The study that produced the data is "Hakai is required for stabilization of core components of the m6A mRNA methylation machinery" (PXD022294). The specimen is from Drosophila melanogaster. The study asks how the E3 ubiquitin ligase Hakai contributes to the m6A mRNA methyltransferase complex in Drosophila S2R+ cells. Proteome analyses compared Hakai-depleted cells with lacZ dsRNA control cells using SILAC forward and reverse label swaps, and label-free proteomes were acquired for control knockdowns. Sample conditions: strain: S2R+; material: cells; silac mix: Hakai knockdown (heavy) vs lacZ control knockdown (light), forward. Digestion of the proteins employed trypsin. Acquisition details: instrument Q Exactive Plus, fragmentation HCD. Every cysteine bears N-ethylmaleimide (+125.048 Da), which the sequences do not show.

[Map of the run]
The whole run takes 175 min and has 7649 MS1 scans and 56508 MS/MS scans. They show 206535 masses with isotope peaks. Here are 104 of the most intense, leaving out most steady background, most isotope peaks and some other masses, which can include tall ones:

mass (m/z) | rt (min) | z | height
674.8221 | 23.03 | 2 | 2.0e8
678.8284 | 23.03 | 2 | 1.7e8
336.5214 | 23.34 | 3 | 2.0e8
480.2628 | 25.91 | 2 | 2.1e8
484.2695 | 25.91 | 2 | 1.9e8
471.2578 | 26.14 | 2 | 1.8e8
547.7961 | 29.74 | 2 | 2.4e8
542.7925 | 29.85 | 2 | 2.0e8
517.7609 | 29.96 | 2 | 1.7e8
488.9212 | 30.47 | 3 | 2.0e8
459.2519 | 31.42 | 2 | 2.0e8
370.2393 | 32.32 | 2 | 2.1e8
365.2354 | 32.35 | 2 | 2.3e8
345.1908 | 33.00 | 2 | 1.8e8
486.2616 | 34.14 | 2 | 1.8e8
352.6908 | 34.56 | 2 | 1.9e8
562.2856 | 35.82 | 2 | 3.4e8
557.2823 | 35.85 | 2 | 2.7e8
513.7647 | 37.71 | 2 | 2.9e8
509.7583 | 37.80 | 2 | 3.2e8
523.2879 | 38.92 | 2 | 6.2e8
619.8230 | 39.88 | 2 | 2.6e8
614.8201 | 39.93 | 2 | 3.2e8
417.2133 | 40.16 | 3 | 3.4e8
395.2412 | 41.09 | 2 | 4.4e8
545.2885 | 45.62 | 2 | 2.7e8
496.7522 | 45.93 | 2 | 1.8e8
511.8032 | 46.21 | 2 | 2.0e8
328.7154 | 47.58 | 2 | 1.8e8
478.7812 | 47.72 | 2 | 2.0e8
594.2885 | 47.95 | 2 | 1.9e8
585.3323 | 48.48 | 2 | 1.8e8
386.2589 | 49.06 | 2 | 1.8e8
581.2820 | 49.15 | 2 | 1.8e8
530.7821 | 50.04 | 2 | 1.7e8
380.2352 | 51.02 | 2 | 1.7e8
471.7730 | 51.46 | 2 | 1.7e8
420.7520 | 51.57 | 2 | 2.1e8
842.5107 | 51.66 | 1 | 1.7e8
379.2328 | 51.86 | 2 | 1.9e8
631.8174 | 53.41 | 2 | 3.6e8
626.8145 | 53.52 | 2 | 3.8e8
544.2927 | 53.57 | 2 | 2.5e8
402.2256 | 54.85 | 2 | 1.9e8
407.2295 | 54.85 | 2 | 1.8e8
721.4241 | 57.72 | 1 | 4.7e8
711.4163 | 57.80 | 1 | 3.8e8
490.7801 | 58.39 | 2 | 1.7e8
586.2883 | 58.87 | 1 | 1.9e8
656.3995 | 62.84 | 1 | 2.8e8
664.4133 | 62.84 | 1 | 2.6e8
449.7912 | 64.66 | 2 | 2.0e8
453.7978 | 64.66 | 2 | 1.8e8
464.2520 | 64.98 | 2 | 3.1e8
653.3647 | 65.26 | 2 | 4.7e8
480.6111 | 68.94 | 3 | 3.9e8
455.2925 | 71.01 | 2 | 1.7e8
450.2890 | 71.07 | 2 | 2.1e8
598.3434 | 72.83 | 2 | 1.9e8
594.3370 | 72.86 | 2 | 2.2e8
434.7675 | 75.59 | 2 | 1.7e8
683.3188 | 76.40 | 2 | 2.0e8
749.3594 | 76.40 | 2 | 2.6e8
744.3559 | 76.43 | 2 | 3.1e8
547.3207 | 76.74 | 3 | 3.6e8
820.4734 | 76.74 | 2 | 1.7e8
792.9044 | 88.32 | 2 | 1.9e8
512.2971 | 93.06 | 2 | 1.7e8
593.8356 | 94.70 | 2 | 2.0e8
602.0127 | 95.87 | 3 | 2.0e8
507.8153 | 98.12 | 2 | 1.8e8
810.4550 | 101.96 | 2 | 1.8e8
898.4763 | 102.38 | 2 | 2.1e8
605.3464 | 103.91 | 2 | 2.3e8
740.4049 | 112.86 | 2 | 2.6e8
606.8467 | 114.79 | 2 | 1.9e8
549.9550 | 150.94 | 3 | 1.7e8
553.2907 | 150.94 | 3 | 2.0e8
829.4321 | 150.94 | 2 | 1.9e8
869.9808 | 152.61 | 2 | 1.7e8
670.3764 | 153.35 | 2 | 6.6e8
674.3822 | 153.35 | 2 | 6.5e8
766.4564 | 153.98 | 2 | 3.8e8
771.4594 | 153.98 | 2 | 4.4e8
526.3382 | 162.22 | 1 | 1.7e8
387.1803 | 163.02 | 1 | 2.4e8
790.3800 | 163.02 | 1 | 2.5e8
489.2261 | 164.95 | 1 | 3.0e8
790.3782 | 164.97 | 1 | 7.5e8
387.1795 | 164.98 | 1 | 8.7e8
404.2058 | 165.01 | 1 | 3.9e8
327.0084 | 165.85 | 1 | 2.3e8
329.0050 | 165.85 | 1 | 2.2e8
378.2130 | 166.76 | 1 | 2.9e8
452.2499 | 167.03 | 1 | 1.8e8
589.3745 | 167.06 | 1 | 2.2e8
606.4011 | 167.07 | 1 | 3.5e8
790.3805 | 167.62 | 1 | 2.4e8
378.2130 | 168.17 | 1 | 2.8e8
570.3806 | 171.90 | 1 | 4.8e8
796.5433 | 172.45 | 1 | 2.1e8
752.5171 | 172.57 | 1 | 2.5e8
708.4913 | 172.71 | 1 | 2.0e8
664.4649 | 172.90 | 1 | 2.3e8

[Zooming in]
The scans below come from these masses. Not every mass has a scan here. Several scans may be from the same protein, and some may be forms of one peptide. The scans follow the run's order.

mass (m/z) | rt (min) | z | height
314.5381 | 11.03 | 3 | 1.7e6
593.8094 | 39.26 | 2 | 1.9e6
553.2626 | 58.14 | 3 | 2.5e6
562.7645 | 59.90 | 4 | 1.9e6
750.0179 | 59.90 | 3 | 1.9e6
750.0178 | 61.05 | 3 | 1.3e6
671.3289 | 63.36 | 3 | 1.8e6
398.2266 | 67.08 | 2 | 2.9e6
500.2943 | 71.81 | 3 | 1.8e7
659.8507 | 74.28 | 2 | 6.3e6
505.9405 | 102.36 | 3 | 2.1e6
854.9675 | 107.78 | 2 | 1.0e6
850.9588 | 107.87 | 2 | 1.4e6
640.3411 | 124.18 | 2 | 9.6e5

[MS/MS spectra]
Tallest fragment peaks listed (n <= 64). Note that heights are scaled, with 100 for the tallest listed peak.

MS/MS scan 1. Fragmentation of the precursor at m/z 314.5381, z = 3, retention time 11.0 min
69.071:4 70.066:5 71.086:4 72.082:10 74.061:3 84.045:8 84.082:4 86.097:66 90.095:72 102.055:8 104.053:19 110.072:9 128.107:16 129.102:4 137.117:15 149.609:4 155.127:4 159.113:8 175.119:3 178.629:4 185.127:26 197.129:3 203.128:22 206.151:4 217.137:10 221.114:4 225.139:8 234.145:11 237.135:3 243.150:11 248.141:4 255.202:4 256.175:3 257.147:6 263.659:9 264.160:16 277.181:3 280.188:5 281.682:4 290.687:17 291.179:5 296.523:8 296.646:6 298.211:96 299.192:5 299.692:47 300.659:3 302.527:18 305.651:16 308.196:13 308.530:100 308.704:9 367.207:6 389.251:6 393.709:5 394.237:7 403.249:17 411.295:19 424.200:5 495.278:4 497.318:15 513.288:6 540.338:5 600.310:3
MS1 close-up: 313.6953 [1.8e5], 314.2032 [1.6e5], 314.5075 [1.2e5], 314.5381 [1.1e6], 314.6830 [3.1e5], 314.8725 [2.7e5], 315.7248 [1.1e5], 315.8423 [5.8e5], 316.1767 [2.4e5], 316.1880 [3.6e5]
What each peak is: none
Peptide call: unknown

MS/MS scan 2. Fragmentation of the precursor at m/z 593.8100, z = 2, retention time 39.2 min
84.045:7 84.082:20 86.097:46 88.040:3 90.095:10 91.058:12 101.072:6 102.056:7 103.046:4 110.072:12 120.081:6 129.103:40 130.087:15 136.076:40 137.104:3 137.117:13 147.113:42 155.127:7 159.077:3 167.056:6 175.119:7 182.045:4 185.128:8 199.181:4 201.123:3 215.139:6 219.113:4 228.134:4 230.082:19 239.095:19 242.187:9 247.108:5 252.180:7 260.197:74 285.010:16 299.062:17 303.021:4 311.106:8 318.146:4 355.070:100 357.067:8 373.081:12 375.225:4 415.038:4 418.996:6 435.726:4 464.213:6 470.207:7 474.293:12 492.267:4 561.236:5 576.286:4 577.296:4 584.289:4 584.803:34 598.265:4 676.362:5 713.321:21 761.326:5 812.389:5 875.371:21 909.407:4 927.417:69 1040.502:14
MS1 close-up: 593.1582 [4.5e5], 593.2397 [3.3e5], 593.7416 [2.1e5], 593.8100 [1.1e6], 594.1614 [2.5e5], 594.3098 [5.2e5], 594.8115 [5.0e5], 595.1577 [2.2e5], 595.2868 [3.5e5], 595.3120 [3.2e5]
What each peak is: 147.113 -> y1 +K; 260.197 -> y2 +L; 375.225 -> y3 +D; 228.134 -> b2 +IN; 584.289 -> b4 +KC; 812.389 -> b6 +LD; 927.417 -> b7 +D; 464.213 -> b7++; 1040.502 -> b8 +L; 129.103 -> y1-H2O; 130.087 -> y1-NH3; 242.187 -> y2-H2O; 909.407 -> b7-H2O; 584.803 -> precursor-H2O++; 84.082 -> imm. K-NH3; 86.097 -> imm. L/I; 88.040 -> imm. D
Peptide call: INKCLDDLK (low, 50%); other (low, 50%)
Protein: Enhancer of split m3 protein (E(spl)m3-HLH, Q01068), if the peptide is right

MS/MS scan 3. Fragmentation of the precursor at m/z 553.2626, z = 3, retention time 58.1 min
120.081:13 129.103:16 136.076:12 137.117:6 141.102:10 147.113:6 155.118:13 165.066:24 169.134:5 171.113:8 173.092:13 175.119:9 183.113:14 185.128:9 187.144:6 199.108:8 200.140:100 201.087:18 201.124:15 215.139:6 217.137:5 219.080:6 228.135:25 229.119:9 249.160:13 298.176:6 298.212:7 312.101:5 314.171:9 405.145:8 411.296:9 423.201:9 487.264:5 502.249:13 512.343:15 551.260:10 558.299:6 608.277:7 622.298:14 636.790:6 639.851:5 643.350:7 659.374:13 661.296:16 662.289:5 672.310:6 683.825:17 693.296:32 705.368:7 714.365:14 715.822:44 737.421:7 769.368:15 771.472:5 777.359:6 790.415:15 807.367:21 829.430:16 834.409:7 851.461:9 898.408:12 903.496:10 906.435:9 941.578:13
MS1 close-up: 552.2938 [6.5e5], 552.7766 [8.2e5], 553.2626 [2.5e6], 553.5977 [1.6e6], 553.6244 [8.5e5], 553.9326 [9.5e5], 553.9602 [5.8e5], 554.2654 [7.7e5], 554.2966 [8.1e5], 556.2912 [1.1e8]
What each peak is: none
Peptide call: unidentified

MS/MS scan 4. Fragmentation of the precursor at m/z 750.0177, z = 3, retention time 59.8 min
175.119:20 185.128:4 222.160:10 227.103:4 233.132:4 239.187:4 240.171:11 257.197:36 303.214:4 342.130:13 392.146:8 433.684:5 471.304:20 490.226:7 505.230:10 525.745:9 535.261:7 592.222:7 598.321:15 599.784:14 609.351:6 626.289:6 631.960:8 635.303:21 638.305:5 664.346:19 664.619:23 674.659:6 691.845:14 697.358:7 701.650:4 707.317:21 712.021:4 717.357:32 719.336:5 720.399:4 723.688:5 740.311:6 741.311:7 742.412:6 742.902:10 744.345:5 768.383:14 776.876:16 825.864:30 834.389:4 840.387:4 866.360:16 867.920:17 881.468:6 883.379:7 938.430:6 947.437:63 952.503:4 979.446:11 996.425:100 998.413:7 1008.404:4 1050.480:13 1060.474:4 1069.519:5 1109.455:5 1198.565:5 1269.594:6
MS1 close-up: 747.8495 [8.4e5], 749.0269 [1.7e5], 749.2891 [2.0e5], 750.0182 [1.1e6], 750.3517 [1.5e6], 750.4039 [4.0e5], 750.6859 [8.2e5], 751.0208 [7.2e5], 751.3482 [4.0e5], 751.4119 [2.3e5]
What each peak is: 175.119 -> y1 +R; 303.214 -> y2 +K; 471.304 -> y4 +PA; 638.305 -> y5 +S[Phospho]; 866.360 -> y6 +C; 433.684 -> y6++; 979.446 -> y7 +L; 490.226 -> y7++; 1050.480 -> y8 +A; 525.745 -> y8++; 825.864 -> y14++; 883.379 -> y15++ +D; 996.425 -> y17++ +PE; 664.619 -> y17+++; 1060.474 -> y18++ +K; 707.317 -> y18+++; 257.197 -> b2 +KK; 598.321 -> b5 +PED; 1069.519 -> b10; 535.261 -> b10++; 1198.565 -> b11 +E; 599.784 -> b11++; 1269.594 -> b12 +A; 635.303 -> b12++; 691.845 -> b13++ +L; 768.383 -> y6-H3PO4; 881.468 -> y7-H3PO4; 952.503 -> y8-H3PO4; 776.876 -> y14-H3PO4++; 834.389 -> y15-H3PO4++; 947.437 -> y17-H3PO4++; 239.187 -> b2-H2O; 240.171 -> b2-NH3; 840.387 -> b15-H3PO4++; 717.357 -> precursor-H3PO4+++; 744.345 -> precursor-NH3+++; 185.128 -> internal AL; 227.103 -> internal PE; 342.130 -> internal PED
Peptide call: KKPEDPSSEAEALCS[Phospho]PAKR (high, 99%)
Protein: Nuclear autoantigenic sperm protein homolog (Nasp, Q9I7K6)

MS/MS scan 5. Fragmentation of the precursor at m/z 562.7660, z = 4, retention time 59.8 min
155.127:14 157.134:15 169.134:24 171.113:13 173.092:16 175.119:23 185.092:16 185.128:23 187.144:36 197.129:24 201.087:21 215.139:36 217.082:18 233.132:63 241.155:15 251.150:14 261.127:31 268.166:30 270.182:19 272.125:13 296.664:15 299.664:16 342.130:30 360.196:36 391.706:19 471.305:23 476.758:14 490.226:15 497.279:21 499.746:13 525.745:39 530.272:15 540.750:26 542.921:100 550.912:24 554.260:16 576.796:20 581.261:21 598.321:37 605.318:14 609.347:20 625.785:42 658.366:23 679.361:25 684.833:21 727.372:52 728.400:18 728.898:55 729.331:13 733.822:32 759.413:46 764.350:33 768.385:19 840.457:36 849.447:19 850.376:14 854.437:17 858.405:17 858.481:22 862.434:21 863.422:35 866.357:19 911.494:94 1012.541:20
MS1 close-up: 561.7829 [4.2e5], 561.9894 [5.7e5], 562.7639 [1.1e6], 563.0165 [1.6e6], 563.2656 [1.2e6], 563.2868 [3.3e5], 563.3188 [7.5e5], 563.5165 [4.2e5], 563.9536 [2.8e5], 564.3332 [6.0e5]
Same neutral mass as scan 4, in a different charge state and at about the same time. The peaks in common include scan 4's b5, y1, y4, y6, y7++ and y8++.
What each peak is: 175.119 -> y1 +R; 471.305 -> y4 +PAK; 866.357 -> y6 +CS[Phospho]; 490.226 -> y7++ +L; 525.745 -> y8++ +A; 625.785 -> y10++ +AE; 733.822 -> y12++ +SE; 550.912 -> y14+++ +PS; 598.321 -> b5; 299.664 -> b5++; 391.706 -> b7++ +PS; 499.746 -> b9++ +SE; 768.385 -> y6-H3PO4; 476.758 -> y8-H3PO4++; 581.261 -> y9-H2O++; 576.796 -> y10-H3PO4++; 684.833 -> y12-H3PO4++; 272.125 -> internal PSS; 342.130 -> internal PED
Peptide call: KKPEDPSSEAEALCS[Phospho]PAKR (fairly high, 90%)
Protein: Nuclear autoantigenic sperm protein homolog (Nasp, Q9I7K6)

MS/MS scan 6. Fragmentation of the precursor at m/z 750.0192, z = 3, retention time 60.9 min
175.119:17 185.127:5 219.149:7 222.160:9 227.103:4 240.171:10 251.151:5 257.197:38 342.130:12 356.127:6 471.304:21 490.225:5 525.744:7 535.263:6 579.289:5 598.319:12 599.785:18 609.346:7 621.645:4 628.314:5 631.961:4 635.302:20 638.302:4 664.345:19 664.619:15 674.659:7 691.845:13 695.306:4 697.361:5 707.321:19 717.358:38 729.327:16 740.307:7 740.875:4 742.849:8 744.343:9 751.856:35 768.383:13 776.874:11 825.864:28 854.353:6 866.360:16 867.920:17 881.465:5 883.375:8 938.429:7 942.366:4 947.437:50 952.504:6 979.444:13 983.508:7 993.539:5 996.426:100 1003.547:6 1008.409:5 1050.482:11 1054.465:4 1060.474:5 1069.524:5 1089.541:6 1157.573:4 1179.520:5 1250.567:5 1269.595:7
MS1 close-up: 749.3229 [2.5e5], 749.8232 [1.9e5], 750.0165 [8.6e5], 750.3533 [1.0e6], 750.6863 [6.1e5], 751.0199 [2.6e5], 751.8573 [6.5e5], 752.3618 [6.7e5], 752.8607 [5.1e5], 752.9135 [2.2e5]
Same neutral mass as scan 5, in a different charge state. Recurring here: that scan's b5, y1, y4, y6, y7++ and y8++.
What each peak is: 175.119 -> y1 +R; 471.304 -> y4 +PAK; 638.302 -> y5 +S[Phospho]; 866.360 -> y6 +C; 979.444 -> y7 +L; 490.225 -> y7++; 1050.482 -> y8 +A; 525.744 -> y8++; 1179.520 -> y9 +E; 1250.567 -> y10 +A; 825.864 -> y14++; 883.375 -> y15++ +D; 996.426 -> y17++ +PE; 664.619 -> y17+++; 1060.474 -> y18++ +K; 707.321 -> y18+++; 257.197 -> b2 +KK; 598.319 -> b5 +PED; 1069.524 -> b10; 535.263 -> b10++; 599.785 -> b11++ +E; 1269.595 -> b12 +A; 635.302 -> b12++; 691.845 -> b13++ +L; 768.383 -> y6-H3PO4; 881.465 -> y7-H3PO4; 952.504 -> y8-H3PO4; 776.874 -> y14-H3PO4++; 947.437 -> y17-H3PO4++; 240.171 -> b2-NH3; 717.358 -> precursor-H3PO4+++; 744.343 -> precursor-NH3+++; 185.127 -> internal AL; 227.103 -> internal PE; 342.130 -> internal PED
Peptide call: KKPEDPSSEAEALCS[Phospho]PAKR (high, 99%)
Protein: Nuclear autoantigenic sperm protein homolog (Nasp, Q9I7K6)

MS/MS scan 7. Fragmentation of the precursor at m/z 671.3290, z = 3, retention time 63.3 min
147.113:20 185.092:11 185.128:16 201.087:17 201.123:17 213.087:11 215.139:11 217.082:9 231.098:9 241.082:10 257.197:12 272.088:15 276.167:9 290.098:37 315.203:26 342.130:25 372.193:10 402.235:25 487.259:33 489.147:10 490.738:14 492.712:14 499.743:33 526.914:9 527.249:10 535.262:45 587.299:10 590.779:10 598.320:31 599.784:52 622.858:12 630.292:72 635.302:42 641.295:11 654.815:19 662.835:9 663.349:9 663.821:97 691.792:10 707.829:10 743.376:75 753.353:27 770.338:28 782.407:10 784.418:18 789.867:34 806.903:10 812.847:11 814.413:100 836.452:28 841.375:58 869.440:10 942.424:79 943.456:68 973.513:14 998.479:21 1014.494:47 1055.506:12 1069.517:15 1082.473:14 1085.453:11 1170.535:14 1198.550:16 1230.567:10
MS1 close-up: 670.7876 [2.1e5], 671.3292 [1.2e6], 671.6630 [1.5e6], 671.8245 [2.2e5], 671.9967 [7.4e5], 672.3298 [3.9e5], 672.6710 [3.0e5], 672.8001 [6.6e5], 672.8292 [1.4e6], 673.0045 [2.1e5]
Compared with scan 4, the neutral mass is about 236.07 Da lighter. The peaks in common include that scan's b2, b5, b10, b10++, b11, b11++ and b12++. Moved by the same mass, divided by the ion's charge: that scan's y5 to 402.235 (y4 here), y6 to 630.292 (y5 here), y7 to 743.376 (y6 here), y7++ to 372.193 (y6++ here), y8 to 814.413 (y7 here).
What each peak is: 147.113 -> y1 +K; 315.203 -> y3 +PA; 402.235 -> y4 +S; 630.292 -> y5 +C; 743.376 -> y6 +L; 372.193 -> y6++; 814.413 -> y7 +A; 943.456 -> y8 +E; 1014.494 -> y9 +A; 1230.567 -> y11 +SE; 707.829 -> y13++ +PS; 257.197 -> b2 +KK; 598.320 -> b5 +PED; 782.407 -> b7 +PS; 869.440 -> b8 +S; 998.479 -> b9 +E; 499.743 -> b9++; 1069.517 -> b10 +A; 535.262 -> b10++; 1198.550 -> b11 +E; 599.784 -> b11++; 635.302 -> b12++ +A; 201.123 -> y2-NH3; 490.738 -> b9-H2O++; 590.779 -> b11-H2O++; 185.092 -> internal PS; 185.128 -> internal AL; 201.087 -> internal EA; 213.087 -> internal DP; 217.082 -> internal SE; 342.130 -> internal PED
Peptide call: KKPEDPSSEAEALCSPAK (high, 99%)
Protein: Nuclear autoantigenic sperm protein homolog (Nasp, Q9I7K6)

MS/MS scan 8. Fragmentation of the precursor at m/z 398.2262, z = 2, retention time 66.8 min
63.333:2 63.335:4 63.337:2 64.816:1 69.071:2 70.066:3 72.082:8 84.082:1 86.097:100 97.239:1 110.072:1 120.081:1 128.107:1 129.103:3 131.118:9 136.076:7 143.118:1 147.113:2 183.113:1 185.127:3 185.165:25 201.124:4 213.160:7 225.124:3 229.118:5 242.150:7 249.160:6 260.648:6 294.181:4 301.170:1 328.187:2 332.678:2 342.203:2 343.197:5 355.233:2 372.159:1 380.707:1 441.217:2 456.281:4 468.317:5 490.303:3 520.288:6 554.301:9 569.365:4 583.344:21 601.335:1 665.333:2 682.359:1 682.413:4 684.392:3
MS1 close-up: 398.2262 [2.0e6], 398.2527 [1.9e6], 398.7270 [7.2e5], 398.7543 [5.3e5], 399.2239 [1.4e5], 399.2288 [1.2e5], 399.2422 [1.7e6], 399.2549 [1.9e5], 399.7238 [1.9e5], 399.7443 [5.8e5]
What each peak is: none
Peptide call: unknown

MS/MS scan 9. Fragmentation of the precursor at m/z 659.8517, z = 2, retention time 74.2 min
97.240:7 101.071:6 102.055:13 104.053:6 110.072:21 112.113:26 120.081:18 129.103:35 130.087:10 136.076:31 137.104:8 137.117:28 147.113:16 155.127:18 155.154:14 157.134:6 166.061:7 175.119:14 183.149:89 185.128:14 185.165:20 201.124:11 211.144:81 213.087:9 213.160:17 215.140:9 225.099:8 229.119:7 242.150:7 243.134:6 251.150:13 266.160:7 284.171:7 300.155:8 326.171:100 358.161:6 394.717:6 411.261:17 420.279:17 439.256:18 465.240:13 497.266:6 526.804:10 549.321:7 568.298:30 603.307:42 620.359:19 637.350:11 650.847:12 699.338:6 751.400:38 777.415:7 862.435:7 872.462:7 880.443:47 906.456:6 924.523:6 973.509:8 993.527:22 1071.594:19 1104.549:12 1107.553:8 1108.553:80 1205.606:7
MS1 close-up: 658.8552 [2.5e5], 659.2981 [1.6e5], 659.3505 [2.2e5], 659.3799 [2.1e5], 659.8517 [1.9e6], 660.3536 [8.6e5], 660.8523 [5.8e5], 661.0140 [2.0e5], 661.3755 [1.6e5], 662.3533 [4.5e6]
What each peak is: none
Peptide call: unidentified

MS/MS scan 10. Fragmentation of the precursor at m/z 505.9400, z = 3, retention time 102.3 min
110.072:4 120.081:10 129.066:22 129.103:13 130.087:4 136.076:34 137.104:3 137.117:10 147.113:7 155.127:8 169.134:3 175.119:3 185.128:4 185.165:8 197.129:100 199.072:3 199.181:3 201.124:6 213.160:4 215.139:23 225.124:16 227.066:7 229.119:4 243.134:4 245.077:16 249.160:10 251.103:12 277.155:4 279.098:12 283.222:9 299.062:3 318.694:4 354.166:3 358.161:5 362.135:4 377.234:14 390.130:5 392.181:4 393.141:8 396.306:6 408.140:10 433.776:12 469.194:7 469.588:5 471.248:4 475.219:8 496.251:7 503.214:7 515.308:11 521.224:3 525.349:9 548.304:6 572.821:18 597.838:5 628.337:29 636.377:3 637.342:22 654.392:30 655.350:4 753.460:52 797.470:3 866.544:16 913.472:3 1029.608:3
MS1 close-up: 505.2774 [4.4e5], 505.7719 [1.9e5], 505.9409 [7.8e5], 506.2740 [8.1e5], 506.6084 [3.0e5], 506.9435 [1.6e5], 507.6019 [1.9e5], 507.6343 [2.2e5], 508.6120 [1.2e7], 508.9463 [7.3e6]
What each peak is: 185.128 -> y1 +R[Label:13C(6)15N(4)]; 753.460 -> y6; 377.234 -> y6++; 866.544 -> y7 +L; 433.776 -> y7++; 1029.608 -> y8 +Y; 515.308 -> y8++; 572.821 -> y9++ +D; 637.342 -> y10++ +E; 243.134 -> b2 +EL; 628.337 -> y10-H2O++; 225.124 -> b2-H2O; 354.166 -> b3-H2O; 469.194 -> b4-H2O; 215.139 -> a2; 136.076 -> imm. Y
Peptide call: ELEDYLDNLLLR[Label:13C(6)15N(4)] (fairly high, 90%)
Protein: Rab11 interacting protein, isoform A (Rip11, Q9VWS3)

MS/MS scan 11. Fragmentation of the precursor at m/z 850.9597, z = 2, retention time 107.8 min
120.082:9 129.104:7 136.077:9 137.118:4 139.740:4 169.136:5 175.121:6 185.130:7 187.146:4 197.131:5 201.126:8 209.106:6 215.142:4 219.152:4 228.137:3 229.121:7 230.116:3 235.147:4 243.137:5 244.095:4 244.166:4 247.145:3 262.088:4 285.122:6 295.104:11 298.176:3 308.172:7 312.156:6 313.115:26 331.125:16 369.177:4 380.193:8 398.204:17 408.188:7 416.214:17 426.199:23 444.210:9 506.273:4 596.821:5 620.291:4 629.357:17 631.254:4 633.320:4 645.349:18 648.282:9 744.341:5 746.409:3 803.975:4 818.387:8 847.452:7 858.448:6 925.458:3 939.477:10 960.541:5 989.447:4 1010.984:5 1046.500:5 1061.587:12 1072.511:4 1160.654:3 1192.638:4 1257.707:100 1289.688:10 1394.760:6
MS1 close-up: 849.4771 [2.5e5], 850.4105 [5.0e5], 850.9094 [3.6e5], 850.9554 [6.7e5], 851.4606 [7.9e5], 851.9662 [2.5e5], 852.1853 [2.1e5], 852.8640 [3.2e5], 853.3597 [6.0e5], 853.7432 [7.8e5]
What each peak is: 633.320 -> y6; 746.409 -> y7 +L; 847.452 -> y8 +T; 960.541 -> y9 +L; 1061.587 -> y10 +T; 1160.654 -> y11 +V; 1257.707 -> y12 +P; 629.357 -> y12++; 244.095 -> b3 +EGG; 331.125 -> b4 +S; 444.210 -> b5 +I; 129.104 -> y1-H2O; 313.115 -> b4-H2O; 426.199 -> b5-H2O; 416.214 -> a5; 169.136 -> internal PV-CO; 187.146 -> internal TL-CO; 197.131 -> internal PV; 201.126 -> internal SI; 215.142 -> internal TL; 230.116 -> internal ATG; 298.176 -> internal SIP
Peptide call: EGGSIPVTLTLQEATGK (high, 99%)
Protein: Carnosine dipeptidase 2, isoform A (Cndp2, Q8MT58)

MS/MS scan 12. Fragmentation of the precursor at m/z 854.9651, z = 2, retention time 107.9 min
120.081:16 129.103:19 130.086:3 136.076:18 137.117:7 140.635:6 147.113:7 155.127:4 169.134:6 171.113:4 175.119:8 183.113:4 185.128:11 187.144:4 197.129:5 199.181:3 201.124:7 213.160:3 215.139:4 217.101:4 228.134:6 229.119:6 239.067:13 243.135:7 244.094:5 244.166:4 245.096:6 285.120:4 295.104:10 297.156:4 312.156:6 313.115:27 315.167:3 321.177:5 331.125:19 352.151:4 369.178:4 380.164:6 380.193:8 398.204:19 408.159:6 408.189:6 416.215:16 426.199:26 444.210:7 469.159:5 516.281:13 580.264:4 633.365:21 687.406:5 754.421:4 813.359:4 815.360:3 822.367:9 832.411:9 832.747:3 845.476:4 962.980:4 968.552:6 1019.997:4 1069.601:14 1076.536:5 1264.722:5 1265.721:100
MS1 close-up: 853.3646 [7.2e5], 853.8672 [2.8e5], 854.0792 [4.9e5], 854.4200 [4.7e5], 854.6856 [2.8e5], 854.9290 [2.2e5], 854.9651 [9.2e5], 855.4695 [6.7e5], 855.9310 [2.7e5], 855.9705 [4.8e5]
Relative to scan 11, this peptide measures about 8.01 Da heavier. The peaks in common include scan 11's b3, b4 and b5. Moved by the same mass, divided by the ion's charge: scan 11's y7 to 754.421, y9 to 968.552, y10 to 1069.601, y12 to 1265.721, y12++ to 633.365.
What each peak is: 155.127 -> y1 +K[Label:13C(6)15N(2)]; 754.421 -> y7; 968.552 -> y9 +LT; 1069.601 -> y10 +T; 1265.721 -> y12 +PV; 633.365 -> y12++; 244.094 -> b3 +EGG; 331.125 -> b4 +S; 444.210 -> b5 +I; 137.117 -> y1-H2O; 313.115 -> b4-H2O; 426.199 -> b5-H2O; 416.215 -> a5; 315.167 -> internal GGSI
Peptide call: EGGSIPVTLTLQEATGK[Label:13C(6)15N(2)] (fairly high, 90%)
Protein: Carnosine dipeptidase 2, isoform A (Cndp2, Q8MT58)

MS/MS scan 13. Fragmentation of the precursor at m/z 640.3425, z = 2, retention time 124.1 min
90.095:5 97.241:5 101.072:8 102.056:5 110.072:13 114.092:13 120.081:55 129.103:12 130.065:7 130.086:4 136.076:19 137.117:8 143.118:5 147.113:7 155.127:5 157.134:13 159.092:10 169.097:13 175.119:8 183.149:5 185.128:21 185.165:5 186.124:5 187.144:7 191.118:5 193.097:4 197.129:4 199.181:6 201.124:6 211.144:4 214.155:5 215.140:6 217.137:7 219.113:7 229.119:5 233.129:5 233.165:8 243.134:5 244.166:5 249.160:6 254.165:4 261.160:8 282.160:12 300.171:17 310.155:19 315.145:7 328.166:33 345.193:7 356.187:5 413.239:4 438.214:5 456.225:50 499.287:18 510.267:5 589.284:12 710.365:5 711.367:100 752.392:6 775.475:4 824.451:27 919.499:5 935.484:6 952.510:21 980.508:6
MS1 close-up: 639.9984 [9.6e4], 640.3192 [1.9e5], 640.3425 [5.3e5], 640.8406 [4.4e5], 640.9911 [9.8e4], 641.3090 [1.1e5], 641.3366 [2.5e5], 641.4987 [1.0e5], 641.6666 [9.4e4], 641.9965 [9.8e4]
What each peak is: none
Peptide call: no reliable match

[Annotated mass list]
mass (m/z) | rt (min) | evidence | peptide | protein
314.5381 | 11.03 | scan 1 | not assigned | -
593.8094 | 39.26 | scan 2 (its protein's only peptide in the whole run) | INKCLDDLK (uncertain) | E(spl)m3-HLH, if the peptide is right (rests on one peptide)
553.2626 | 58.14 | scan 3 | not assigned | -
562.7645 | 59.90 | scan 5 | KKPEDPSSEAEALCS[Phospho]PAKR | Nasp
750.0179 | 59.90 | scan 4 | KKPEDPSSEAEALCS[Phospho]PAKR | Nasp
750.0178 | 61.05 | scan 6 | KKPEDPSSEAEALCS[Phospho]PAKR | Nasp
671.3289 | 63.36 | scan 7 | KKPEDPSSEAEALCSPAK | Nasp
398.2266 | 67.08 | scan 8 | not assigned | -
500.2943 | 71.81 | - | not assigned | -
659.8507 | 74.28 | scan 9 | not assigned | -
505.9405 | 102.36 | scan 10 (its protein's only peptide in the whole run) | ELEDYLDNLLLR[Label:13C(6)15N(4)] | Rip11 (rests on one peptide)
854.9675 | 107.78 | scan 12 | EGGSIPVTLTLQEATGK[Label:13C(6)15N(2)] | Cndp2
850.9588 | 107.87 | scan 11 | EGGSIPVTLTLQEATGK | Cndp2
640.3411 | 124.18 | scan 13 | not assigned | -

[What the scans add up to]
- Scans 4, 5, 6 and 7: 2 peptides of Nuclear autoantigenic sperm protein homolog (Nasp, Q9I7K6). These scans cover residues 471-489 of its 492 residues.